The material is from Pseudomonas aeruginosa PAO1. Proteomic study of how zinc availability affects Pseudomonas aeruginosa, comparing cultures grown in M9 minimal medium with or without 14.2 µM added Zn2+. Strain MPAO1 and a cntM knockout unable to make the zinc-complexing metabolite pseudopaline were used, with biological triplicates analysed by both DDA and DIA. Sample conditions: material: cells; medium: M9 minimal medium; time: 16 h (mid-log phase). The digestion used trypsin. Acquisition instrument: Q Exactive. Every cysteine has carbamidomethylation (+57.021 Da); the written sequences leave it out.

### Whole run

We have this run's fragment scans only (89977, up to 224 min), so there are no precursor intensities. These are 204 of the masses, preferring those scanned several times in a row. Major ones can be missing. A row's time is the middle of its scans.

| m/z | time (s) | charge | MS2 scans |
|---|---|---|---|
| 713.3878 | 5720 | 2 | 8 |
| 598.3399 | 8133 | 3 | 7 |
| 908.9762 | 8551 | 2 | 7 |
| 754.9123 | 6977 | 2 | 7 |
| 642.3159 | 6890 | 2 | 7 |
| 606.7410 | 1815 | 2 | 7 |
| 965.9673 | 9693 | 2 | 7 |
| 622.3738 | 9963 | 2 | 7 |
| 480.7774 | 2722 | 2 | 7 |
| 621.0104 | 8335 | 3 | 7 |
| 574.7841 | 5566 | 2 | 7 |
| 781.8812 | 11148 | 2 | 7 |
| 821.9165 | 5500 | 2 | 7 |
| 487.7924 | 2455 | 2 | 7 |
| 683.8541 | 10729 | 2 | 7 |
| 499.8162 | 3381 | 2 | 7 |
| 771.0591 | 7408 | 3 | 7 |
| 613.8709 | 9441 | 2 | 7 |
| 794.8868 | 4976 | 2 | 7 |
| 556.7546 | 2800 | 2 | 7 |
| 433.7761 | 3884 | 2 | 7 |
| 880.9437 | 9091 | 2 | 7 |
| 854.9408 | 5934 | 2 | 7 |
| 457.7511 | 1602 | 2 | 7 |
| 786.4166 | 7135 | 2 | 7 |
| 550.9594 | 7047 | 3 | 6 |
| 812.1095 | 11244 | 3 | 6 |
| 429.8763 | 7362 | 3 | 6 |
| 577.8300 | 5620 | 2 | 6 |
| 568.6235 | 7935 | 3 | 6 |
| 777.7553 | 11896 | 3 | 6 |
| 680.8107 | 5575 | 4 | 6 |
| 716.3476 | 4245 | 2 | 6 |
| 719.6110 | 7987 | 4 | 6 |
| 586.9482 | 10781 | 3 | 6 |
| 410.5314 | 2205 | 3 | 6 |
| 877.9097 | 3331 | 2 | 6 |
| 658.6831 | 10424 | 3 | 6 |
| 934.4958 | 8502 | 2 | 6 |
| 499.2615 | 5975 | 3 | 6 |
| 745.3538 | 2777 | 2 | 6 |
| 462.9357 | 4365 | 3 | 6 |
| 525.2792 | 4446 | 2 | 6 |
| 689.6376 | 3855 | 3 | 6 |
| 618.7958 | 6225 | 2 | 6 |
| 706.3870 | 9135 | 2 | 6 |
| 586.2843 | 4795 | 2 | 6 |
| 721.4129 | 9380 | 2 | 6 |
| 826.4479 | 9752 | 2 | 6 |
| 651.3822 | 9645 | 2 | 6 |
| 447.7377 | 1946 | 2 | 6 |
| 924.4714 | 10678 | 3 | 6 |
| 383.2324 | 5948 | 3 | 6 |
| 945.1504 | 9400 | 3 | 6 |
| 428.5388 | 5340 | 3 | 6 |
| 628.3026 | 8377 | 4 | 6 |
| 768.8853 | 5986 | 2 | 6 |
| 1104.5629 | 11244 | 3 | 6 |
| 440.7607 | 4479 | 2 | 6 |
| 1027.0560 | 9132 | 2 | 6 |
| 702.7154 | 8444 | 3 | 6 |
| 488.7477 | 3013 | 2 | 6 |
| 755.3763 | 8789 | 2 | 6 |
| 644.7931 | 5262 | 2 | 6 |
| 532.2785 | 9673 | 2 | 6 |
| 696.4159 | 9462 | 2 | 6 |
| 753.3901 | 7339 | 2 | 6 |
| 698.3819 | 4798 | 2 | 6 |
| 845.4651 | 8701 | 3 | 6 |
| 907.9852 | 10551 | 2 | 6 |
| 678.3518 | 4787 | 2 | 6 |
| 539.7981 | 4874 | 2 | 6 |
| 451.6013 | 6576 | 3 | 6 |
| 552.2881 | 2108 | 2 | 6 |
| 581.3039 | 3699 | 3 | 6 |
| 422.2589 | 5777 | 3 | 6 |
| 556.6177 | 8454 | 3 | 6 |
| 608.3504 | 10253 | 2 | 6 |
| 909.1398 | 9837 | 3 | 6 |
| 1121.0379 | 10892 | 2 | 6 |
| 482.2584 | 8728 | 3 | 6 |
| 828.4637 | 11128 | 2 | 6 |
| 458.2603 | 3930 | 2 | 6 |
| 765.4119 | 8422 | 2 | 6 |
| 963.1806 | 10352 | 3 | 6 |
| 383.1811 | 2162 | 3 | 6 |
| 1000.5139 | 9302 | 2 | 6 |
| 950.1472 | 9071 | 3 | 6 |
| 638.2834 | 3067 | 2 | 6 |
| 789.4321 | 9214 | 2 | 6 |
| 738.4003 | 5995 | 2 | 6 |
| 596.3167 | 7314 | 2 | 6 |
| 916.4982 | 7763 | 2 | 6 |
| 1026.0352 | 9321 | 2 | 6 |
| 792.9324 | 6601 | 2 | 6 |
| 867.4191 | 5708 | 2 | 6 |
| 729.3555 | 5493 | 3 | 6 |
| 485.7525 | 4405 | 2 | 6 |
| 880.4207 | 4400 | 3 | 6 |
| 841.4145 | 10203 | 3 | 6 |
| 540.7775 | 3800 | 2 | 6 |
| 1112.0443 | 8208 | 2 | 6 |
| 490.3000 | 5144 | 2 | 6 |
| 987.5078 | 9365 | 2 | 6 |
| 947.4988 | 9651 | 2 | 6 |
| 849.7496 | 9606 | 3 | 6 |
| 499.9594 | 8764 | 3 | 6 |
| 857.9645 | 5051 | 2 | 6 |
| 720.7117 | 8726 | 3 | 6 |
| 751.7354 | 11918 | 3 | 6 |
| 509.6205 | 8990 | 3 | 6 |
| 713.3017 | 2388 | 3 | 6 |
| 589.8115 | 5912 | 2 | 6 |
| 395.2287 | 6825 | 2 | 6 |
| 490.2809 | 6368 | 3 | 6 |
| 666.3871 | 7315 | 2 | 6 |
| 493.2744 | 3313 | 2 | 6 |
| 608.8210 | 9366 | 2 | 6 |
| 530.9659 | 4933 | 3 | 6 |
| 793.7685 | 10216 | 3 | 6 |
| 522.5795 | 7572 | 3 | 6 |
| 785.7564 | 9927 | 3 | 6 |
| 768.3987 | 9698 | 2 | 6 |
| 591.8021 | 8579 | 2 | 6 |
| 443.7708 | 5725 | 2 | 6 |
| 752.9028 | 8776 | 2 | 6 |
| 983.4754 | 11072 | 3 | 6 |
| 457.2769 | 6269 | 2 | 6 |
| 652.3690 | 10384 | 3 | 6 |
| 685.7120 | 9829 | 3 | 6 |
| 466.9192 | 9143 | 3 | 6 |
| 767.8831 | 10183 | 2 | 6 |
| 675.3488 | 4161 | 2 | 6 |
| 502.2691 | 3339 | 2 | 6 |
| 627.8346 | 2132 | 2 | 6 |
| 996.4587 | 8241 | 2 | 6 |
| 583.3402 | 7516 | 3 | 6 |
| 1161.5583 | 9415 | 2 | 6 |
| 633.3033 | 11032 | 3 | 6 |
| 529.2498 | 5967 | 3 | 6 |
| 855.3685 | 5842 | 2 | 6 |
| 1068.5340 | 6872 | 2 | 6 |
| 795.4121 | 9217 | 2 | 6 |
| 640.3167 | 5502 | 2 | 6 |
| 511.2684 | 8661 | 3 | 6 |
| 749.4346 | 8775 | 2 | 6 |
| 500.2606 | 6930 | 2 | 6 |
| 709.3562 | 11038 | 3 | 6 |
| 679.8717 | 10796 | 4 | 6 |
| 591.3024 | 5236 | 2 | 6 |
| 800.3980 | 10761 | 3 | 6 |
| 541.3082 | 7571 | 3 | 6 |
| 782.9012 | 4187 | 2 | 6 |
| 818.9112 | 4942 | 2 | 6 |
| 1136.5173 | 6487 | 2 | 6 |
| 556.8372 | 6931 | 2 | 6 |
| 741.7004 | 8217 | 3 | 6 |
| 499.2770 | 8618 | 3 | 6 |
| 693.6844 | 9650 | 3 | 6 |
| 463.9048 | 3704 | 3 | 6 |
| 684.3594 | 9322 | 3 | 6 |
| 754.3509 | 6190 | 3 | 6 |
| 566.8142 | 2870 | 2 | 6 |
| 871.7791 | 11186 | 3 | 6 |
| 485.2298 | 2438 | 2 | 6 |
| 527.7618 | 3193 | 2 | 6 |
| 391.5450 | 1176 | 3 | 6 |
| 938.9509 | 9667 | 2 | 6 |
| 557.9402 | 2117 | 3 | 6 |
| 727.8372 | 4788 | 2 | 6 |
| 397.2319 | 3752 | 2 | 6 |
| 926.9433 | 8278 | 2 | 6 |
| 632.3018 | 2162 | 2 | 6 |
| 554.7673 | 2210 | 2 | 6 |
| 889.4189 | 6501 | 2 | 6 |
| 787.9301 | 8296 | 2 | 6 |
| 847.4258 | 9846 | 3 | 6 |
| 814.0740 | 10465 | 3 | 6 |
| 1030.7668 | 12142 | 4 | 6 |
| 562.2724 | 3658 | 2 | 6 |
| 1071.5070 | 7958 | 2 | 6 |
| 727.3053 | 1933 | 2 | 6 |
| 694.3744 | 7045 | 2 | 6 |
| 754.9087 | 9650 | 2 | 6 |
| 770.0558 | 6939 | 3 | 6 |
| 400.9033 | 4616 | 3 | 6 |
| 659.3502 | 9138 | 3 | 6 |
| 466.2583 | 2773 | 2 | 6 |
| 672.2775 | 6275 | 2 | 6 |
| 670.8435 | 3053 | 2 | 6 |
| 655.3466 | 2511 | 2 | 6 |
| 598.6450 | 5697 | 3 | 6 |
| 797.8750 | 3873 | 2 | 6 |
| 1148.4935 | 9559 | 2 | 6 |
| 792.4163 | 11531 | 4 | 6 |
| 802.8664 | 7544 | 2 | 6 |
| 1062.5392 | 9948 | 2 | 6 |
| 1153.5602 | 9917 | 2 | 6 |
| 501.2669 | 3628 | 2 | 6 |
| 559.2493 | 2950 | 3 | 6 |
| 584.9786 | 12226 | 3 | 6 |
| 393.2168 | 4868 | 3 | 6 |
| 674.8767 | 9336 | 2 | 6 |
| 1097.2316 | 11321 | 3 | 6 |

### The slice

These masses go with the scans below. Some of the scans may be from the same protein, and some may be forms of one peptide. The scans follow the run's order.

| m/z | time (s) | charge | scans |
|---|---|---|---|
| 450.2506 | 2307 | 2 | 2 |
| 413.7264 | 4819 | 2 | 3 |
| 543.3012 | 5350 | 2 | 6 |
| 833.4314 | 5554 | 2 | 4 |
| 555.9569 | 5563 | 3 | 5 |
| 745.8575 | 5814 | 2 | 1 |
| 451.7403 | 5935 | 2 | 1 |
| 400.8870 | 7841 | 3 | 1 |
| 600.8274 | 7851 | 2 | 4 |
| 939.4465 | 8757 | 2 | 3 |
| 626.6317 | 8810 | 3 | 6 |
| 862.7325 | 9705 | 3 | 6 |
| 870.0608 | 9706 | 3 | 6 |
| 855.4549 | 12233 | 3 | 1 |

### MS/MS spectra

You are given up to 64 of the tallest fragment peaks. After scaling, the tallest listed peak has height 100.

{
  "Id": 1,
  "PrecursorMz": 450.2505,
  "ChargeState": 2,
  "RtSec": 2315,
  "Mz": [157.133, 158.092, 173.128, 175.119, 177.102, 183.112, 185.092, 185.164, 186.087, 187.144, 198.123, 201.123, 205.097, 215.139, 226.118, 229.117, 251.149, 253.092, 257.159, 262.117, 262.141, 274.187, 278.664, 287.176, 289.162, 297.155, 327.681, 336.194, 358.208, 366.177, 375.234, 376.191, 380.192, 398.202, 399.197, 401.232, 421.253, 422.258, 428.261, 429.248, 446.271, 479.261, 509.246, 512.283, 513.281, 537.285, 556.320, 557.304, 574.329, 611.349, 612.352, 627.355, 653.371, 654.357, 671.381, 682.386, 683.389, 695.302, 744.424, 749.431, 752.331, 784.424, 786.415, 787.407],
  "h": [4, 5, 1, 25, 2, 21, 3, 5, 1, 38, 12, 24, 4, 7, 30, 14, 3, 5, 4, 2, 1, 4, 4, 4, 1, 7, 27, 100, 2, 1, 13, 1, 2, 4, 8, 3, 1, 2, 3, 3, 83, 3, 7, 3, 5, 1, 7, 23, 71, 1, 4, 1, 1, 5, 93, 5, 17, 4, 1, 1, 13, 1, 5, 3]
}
Annotation: 175.119 y1 +R | 274.187 y2 +V | 375.234 y3 +T | 446.271 y4 +A | 574.329 y5 +Q | 671.381 y6 +P | 336.194 y6^2+ | 786.415 y7 +D | 229.117 b2 +LD | 158.092 y1-NH3 | 257.159 y2-NH3 | 358.208 y3-NH3 | 428.261 y4-H2O | 429.248 y4-NH3 | 556.320 y5-H2O | 557.304 y5-NH3 | 278.664 y5-H2O^2+ | 653.371 y6-H2O | 654.357 y6-NH3 | 327.681 y6-NH3^2+ | 201.123 a2 | 198.123 int. PQ-CO | 226.118 int. PQ | 297.155 int. PQA | 398.202 int. PQAT
Sequence: LDPQATVR
Confidence in the match: 99%
Likely co-fragmented peptide: TIAVLHDK/2 at m/z 448.76, with 215.139 b2 | 262.141 y2 | 399.197 y3 | 512.283 y4 | 611.349 y5 | 682.386 y6

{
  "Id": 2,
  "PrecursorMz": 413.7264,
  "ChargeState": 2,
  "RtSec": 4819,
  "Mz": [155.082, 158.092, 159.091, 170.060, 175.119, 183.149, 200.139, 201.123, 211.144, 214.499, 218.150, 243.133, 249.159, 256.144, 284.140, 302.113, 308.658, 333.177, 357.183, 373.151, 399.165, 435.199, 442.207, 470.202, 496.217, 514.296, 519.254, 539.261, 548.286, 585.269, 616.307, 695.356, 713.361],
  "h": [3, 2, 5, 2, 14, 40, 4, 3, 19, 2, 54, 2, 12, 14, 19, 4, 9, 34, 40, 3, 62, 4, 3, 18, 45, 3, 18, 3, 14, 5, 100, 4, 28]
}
Annotation: 218.150 y2 +AK | 333.177 y3 +D | 519.254 y4 +W | 616.307 y5 +P | 308.658 y5^2+ | 713.361 y6 +P | 357.183 y6^2+ | 211.144 b2 +LP | 200.139 y2-H2O | 201.123 y2-NH3 | 695.356 y6-H2O | 183.149 a2 | 256.144 int. PW-CO | 284.140 int. PW | 302.113 int. WD | 373.151 int. WDA | 399.165 int. PWD | 470.202 int. PWDA | 496.217 int. PPWD | 159.091 imm W
Sequence: LPPWDAK
Confidence in the match: 99%

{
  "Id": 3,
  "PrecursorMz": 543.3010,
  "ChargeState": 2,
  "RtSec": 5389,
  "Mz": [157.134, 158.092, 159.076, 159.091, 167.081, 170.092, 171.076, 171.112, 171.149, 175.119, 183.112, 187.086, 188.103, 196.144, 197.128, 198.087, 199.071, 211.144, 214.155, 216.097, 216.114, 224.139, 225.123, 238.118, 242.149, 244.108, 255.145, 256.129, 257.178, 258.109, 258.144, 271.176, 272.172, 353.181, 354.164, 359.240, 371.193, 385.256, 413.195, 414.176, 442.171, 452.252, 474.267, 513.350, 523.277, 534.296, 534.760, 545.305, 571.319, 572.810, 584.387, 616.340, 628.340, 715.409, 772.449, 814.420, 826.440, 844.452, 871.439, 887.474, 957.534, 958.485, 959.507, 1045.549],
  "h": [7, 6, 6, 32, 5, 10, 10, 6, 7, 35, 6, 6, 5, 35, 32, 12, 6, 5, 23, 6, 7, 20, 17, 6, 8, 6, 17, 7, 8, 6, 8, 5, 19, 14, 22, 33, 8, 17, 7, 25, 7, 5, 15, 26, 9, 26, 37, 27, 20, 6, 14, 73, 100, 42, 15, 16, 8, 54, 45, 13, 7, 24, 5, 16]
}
Annotation: 175.119 y1 +R | 359.240 y3 +AL | 474.267 y4 +D | 545.305 y5 +A | 616.340 y6 +A | 715.409 y7 +V | 844.452 y8 +E | 957.534 y9 +L | 242.149 b2 +QL | 371.193 b3 +E | 158.092 y1-NH3 | 271.176 y2-NH3 | 826.440 y8-H2O | 224.139 b2-H2O | 225.123 b2-NH3 | 353.181 b3-H2O | 354.164 b3-NH3 | 452.252 b4-H2O | 214.155 a2 | 534.296 parent-H2O^2+ | 171.112 int. VA | 258.109 int. AAD
Sequence: QLEVAADALR
Confidence in the match: 99%
Likely co-fragmented peptide: QSGWGGELPR/2 at m/z 543.77, with 216.097 b2 | 272.172 y2 | 385.256 y3 | 571.319 y5 | 628.340 y6 | 814.420 y7 | 871.439 y8

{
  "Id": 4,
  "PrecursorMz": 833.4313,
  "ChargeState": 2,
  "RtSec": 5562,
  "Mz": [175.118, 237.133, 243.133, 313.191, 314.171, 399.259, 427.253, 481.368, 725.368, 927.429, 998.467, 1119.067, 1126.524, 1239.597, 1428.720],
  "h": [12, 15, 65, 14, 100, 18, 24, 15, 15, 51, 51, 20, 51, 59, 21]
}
Annotation: 175.118 y1 +R | 725.368 y6 | 927.429 y8 +SD | 998.467 y9 +A | 1126.524 y10 +Q | 1239.597 y11 +L | 243.133 b2 +LE | 314.171 b3 +A | 427.253 b4 +I | 399.259 a4
Sequence: LEAILQASDGHNLER
Confidence in the match: 99%

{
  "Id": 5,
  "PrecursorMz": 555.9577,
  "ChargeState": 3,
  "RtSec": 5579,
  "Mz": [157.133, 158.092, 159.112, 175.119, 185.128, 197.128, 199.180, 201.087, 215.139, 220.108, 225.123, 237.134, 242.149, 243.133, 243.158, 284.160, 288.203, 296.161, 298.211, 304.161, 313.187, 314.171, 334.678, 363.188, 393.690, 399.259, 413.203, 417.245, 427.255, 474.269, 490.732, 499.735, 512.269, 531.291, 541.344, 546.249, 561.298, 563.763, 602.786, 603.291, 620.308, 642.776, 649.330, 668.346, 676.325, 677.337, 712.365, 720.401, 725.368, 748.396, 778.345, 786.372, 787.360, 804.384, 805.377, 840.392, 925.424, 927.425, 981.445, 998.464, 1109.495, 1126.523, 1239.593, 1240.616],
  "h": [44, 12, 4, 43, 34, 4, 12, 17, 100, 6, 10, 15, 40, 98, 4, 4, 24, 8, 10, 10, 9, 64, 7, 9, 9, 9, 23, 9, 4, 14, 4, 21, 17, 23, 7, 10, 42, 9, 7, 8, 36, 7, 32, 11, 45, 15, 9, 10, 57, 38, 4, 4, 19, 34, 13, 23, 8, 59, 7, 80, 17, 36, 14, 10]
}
Same neutral mass as scan 4, at another charge and at about the same time. Shared peaks include that scan's b2, b3, b4, y1, y6, y8, y9 and y10.
Annotation: 175.119 y1 +R | 304.161 y2 +E | 417.245 y3 +L | 531.291 y4 +N | 668.346 y5 +H | 334.678 y5^2+ | 725.368 y6 +G | 363.188 y6^2+ | 840.392 y7 +D | 927.425 y8 +S | 998.464 y9 +A | 499.735 y9^2+ | 1126.523 y10 +Q | 563.763 y10^2+ | 620.308 y11^2+ +L | 712.365 y13^2+ +AI | 243.133 b2 +LE | 314.171 b3 +A | 427.255 b4 +I | 158.092 y1-NH3 | 981.445 y9-NH3 | 490.732 y9-H2O^2+ | 1109.495 y10-NH3 | 225.123 b2-H2O | 296.161 b3-H2O | 215.139 a2 | 399.259 a4 | 157.133 int. AI-CO | 185.128 int. AI | 201.087 int. EA | 242.149 int. LQ | 298.211 int. AIL | 313.187 int. LQA
Sequence: LEAILQASDGHNLER
Confidence in the match: 99%
Likely co-fragmented peptide: VHPSVEVIQDSGELR/3 at m/z 555.62, with 237.134 b2 | 288.203 y2 | 474.269 y4 | 561.298 y5 | 649.330 b6 | 676.325 y6 | 748.396 b7 | 804.384 y7

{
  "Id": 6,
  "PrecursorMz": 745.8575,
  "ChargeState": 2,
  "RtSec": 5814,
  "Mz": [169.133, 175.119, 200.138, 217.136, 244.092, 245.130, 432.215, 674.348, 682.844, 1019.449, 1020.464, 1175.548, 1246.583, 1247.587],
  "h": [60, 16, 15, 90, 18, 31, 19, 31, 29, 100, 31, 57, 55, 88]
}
Annotation: 175.119 y1 +R | 432.215 y4 +GEA | 674.348 y6 +IE | 1019.449 y9 +DTE | 1175.548 y11 +GV | 1246.583 y12 +A | 245.130 b2 +IM | 217.136 a2
Sequence: IMAGVDTEIEGEAR
Confidence in the match: 90%

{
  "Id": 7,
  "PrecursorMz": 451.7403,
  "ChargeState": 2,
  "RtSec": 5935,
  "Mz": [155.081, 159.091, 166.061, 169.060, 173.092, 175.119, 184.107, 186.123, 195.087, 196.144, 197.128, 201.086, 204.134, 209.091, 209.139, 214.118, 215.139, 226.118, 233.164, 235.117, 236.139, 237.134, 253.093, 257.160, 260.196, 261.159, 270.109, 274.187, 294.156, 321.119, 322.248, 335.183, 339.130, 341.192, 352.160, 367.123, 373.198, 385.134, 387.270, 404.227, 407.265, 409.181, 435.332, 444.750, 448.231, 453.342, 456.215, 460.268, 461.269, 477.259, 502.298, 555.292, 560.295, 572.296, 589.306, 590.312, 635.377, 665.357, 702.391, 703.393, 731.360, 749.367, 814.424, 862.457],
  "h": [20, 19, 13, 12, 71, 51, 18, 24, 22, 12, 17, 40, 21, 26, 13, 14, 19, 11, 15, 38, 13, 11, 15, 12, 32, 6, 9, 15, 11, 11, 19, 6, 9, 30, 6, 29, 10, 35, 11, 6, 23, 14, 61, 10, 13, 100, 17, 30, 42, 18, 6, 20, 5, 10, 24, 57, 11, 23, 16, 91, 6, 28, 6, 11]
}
Annotation: 175.119 y1 +R | 274.187 y2 +V | 460.268 y3 +W | 589.306 y4 +E | 702.391 y5 +L | 201.086 b2 +AE | 257.160 y2-NH3 | 173.092 a2 | 159.091 imm W
Sequence: AELEWVR
Confidence in the match: 80%

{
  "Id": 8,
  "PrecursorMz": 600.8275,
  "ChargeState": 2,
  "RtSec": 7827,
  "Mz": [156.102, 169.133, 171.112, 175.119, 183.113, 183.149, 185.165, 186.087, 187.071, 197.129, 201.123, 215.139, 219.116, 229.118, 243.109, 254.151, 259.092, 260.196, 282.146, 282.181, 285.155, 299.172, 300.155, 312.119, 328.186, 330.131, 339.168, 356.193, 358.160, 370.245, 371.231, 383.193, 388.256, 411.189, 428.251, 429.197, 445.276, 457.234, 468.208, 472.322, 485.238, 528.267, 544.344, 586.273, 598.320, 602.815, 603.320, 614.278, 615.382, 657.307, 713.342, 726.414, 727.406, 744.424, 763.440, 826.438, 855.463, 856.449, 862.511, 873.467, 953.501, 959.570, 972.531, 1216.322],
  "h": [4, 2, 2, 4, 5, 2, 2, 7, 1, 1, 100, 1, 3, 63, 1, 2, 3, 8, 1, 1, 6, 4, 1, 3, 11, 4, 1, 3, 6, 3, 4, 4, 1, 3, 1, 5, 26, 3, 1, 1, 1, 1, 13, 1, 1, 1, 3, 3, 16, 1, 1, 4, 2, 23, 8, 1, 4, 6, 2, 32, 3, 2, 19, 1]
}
Annotation: 260.196 y2 +IK | 388.256 y3 +Q | 445.276 y4 +G | 544.344 y5 +V | 615.382 y6 +A | 744.424 y7 +E | 873.467 y8 +E | 972.531 y9 +V | 229.118 b2 +DI | 328.186 b3 +V | 586.273 b5 +EE | 657.307 b6 +A | 370.245 y3-H2O | 371.231 y3-NH3 | 428.251 y4-NH3 | 726.414 y7-H2O | 855.463 y8-H2O | 201.123 a2 | 171.112 int. AV | 186.087 int. GQ | 259.092 int. EE | 282.146 int. EAV-H2O | 285.155 int. VGQ | 299.172 int. GQI | 300.155 int. EAV | 312.119 int. EEA-H2O | 330.131 int. EEA | 356.193 int. AVGQ | 358.160 int. VEE | 429.197 int. VEEA
Sequence: DIVEEAVGQIK
Confidence in the match: 99%

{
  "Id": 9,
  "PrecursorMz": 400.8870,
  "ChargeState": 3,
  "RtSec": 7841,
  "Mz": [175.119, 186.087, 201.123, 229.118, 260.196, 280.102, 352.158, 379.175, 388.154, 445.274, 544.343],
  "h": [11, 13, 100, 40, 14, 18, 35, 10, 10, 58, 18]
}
The same neutral mass as scan 8, in a different charge state and at about the same time. Recurring here: that scan's b2, y2, y4 and y5.
Annotation: 260.196 y2 +IK | 445.274 y4 +GQ | 544.343 y5 +V | 229.118 b2 +DI | 201.123 a2 | 186.087 int. GQ
Sequence: DIVEEAVGQIK
Confidence in the match: 90%

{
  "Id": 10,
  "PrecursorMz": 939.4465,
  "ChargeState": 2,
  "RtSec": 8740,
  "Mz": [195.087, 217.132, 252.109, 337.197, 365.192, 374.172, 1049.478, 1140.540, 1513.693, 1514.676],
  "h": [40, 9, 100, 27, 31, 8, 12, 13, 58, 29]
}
Annotation: 1140.540 y10 | 1513.693 y13 +PFE | 195.087 b2 +GH | 252.109 b3 +G | 365.192 b4 +I | 337.197 a4 | 374.172 int. PFE
Sequence: GHGIPFEGNYSGWLESK
Confidence in the match: 90%

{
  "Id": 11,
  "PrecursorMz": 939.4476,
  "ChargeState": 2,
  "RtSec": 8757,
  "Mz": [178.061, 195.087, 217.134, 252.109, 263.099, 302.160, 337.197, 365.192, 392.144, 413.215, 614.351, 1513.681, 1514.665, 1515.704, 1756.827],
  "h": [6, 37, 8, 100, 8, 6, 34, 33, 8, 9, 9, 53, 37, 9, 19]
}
The same precursor as scan 10 and at about the same time. The peaks in common include that scan's b2, b3, b4 and y13.
Annotation: 1513.681 y13 | 195.087 b2 +GH | 252.109 b3 +G | 365.192 b4 +I | 1515.704 b14 | 337.197 a4
Sequence: GHGIPFEGNYSGWLESK
Confidence in the match: 90%

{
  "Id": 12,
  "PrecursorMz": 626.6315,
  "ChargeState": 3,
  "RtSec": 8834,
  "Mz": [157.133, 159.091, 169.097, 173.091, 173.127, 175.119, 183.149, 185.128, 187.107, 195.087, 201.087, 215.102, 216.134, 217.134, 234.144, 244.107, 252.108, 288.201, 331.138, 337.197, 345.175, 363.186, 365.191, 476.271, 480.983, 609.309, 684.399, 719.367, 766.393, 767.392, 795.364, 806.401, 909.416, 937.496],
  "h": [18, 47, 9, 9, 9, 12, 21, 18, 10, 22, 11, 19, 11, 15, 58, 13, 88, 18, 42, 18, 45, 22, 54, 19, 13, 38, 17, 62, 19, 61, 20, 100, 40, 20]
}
The same neutral mass as scan 10, at another charge, but 2 min later. The peaks in common include scan 10's b2, b3 and b4.
Annotation: 234.144 y2 +SK | 363.186 y3 +E | 476.271 y4 +L | 719.367 y6 +GW | 806.401 y7 +S | 195.087 b2 +GH | 252.108 b3 +G | 365.191 b4 +I | 609.309 b6 +PF | 909.416 b9 +EGN | 216.134 y2-H2O | 345.175 y3-H2O | 173.091 y3-H2O^2+ | 337.197 a4 | 244.107 int. GW | 331.138 int. SGW | 159.091 imm W
Sequence: GHGIPFEGNYSGWLESK
Confidence in the match: 99%

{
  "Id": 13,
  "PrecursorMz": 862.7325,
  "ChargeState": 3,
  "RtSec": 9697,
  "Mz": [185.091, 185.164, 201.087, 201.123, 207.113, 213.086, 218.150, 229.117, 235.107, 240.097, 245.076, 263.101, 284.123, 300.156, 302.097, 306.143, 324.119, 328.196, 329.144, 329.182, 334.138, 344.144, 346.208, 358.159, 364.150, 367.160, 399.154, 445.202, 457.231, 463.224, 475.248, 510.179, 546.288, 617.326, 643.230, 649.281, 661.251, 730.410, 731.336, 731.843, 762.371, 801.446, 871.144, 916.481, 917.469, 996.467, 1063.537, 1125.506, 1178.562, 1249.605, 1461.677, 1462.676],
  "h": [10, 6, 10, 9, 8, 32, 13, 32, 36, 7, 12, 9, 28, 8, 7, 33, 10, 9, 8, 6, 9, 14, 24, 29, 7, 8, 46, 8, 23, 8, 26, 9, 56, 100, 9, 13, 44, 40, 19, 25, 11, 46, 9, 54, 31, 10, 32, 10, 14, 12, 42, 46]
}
Annotation: 218.150 y2 +AK | 346.208 y3 +Q | 475.248 y4 +E | 546.288 y5 +A | 617.326 y6 +A | 730.410 y7 +L | 801.446 y8 +A | 916.481 y9 +D | 1063.537 y10 +F | 1178.562 y11 +D | 1249.605 y12 +A | 1461.677 y14 +PD | 731.336 y14^2+ | 229.117 b2 +LD | 358.159 b3 +E | 457.231 b4 +V | 762.371 b7 +YAA | 996.467 b9 +YA | 1125.506 b10 +E | 328.196 y3-H2O | 329.182 y3-NH3 | 300.156 y6-H2O^2+ | 201.123 a2 | 185.091 int. PD-CO | 201.087 int. AE | 207.113 int. YA-CO | 213.086 int. PD | 235.107 int. YA | 245.076 int. DE | 263.101 int. DF | 284.123 int. PDA | 302.097 int. DAD | 306.143 int. YAA | 329.144 int. AEQ | 334.138 int. ADF | 344.144 int. DEV | 364.150 int. YAE | 399.154 int. PDAD | 731.843 y14^2+ M+1 | 1462.676 y14 M+1
Sequence: LDEVYAAYAEPDADFDALAAEQAK
Confidence in the match: 99%

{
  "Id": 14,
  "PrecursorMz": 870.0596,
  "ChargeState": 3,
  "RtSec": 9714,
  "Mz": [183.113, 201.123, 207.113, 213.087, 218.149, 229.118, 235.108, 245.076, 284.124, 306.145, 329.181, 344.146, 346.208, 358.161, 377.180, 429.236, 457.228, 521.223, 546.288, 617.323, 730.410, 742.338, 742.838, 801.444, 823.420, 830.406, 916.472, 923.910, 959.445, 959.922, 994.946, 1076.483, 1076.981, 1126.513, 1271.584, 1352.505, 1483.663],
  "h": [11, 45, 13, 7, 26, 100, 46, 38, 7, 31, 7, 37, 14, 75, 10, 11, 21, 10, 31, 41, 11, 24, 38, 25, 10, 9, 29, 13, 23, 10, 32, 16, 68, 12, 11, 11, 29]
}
Against scan 13, this peptide measures about 21.98 Da heavier. The peaks in common include that scan's b4, y2, y3, y5, y6, y7, y8 and y9. Shifted by that mass, divided by the ion's charge: that scan's y12 to 1271.584, y14 to 1483.663, y14^2+ to 742.338.
Annotation: 218.149 y2 +AK | 346.208 y3 +Q | 546.288 y5 +AE | 617.323 y6 +A | 730.410 y7 +L | 801.444 y8 +A | 916.472 y9 +D | 1271.584 y12 +AD(na)F | 1483.663 y14 +PD | 742.338 y14^2+ | 923.910 y17^2+ +YAE | 994.946 y19^2+ +AA | 1076.483 y20^2+ +Y | 229.118 b2 +LD | 358.161 b3 +E | 457.228 b4 +V | 329.181 y3-NH3 | 201.123 a2 | 429.236 a4 | 207.113 int. YA-CO | 213.087 int. PD | 235.108 int. YA | 245.076 int. DE | 284.124 int. PDA | 306.145 int. YAA | 344.146 int. DEV | 377.180 int. AAYA | 742.838 y14^2+ M+1
Sequence: LDEVYAAYAEPDADFDALAAEQAK + a sodium ion in place of a proton (+21.982 Da) (site open)
Confidence in the match: 90%

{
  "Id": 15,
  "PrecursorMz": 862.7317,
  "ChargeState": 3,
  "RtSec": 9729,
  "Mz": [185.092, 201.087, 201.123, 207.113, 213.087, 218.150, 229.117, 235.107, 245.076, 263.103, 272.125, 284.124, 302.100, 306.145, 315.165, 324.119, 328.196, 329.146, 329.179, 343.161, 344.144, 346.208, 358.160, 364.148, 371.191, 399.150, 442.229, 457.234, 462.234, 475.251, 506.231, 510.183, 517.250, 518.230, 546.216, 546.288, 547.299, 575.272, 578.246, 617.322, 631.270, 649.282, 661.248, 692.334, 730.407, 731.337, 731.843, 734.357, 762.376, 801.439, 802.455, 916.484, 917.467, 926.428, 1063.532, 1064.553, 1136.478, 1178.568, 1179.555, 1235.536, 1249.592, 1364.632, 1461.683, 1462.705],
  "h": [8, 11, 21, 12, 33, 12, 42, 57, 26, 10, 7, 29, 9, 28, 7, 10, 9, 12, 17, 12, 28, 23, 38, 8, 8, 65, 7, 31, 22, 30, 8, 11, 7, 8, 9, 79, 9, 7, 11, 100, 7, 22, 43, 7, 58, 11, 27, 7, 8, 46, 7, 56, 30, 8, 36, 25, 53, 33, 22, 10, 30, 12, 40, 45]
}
The same precursor as scan 13. Shared peaks include that scan's y7, y8, y9, y10, y11, y12, y14 and y14^2+.
Annotation: 218.150 y2 +AK | 346.208 y3 +Q | 475.251 y4 +E | 546.288 y5 +A | 617.322 y6 +A | 730.407 y7 +L | 801.439 y8 +A | 916.484 y9 +D | 1063.532 y10 +F | 1178.568 y11 +D | 1249.592 y12 +A | 1364.632 y13 +D | 1461.683 y14 +P | 731.337 y14^2+ | 1179.555 y22^2+ | 229.117 b2 +LD | 358.160 b3 +E | 457.234 b4 +V | 762.376 b7 +YAA | 328.196 y3-H2O | 329.179 y3-NH3 | 201.123 a2 | 185.092 int. PD-CO | 201.087 int. AE | 207.113 int. YA-CO | 213.087 int. PD | 235.107 int. YA | 245.076 int. DE | 263.103 int. DF | 272.125 int. AAE | 284.124 int. PDA | 302.100 int. DAD | 306.145 int. YAA | 329.146 int. AEQ | 344.144 int. DEV | 364.148 int. YAE | 371.191 int. DALA | 399.150 int. PDAD | 546.216 int. PDADF | 661.248 int. PDADFD
Sequence: LDEVYAAYAEPDADFDALAAEQAK
Confidence in the match: 99%

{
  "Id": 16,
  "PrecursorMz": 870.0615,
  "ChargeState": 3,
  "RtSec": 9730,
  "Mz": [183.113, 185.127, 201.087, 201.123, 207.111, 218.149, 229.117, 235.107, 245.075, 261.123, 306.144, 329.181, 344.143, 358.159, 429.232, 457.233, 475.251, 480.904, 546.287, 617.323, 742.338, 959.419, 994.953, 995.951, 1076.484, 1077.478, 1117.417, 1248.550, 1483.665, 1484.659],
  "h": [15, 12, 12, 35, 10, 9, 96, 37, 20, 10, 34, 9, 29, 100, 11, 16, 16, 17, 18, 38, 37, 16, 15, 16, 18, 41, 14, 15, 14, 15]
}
Annotation: 218.149 y2 +AK | 475.251 y4 +EQ | 546.287 y5 +A | 617.323 y6 +A | 1483.665 y14 | 742.338 y14^2+ | 959.419 y18^2+ | 994.953 y19^2+ +A | 1076.484 y20^2+ +Y | 229.117 b2 +LD | 358.159 b3 +E | 457.233 b4 +V | 329.181 y3-NH3 | 201.123 a2 | 429.232 a4 | 185.127 int. AL | 201.087 int. AE | 207.111 int. YA-CO | 235.107 int. YA | 245.075 int. DE | 306.144 int. YAA | 344.143 int. DEV | 1484.659 y14 M+1
Sequence: LDEVYAAYAEPDADFDALAAEQAK with a sodium ion in place of a proton (+21.982 Da); the site is not settled
Confidence in the match: 40%

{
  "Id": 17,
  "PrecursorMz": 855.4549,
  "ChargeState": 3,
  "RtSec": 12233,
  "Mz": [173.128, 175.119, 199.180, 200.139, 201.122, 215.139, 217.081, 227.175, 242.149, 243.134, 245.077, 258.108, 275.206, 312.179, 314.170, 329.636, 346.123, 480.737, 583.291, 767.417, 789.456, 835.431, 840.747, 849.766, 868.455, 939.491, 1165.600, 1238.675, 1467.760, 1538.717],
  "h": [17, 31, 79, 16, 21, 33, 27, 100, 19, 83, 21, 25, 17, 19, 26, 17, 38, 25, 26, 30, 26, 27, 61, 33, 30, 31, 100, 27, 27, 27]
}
Annotation: none
Sequence: no confident match

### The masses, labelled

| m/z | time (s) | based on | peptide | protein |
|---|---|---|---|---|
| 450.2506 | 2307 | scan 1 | LDPQATVR | ettA |
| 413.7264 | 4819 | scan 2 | LPPWDAK | ettA |
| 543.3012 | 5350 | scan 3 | QLEVAADALR | ettA |
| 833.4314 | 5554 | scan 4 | LEAILQASDGHNLER | ettA |
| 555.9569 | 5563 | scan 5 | LEAILQASDGHNLER | ettA |
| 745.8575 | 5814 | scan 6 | IMAGVDTEIEGEAR | ettA |
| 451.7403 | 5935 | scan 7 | AELEWVR (uncertain) | ettA, if the peptide is right |
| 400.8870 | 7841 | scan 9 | DIVEEAVGQIK | ettA |
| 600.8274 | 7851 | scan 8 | DIVEEAVGQIK | ettA |
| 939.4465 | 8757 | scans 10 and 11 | GHGIPFEGNYSGWLESK | ettA |
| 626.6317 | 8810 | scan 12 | GHGIPFEGNYSGWLESK | ettA |
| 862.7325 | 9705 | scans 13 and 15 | LDEVYAAYAEPDADFDALAAEQAK | ettA |
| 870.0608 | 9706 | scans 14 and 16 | LDEVYAAYAEPDADFDALAAEQAK with a sodium ion in place of a proton (+21.982 Da) (unlocalised) | ettA |
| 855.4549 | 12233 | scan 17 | no label | - |

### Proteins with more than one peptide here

- Scans 1, 2, 3, 4, 5, 6, 8, 9, 10, 11, 12, 13, 14 and 15: 8 peptides of Energy-dependent translational throttle protein EttA (ettA, Q9HVJ1). These scans cover residues 51-64, 80-98, 104-159 and 235-251 of its 554 residues. Scans 7 and 16 may belong here too.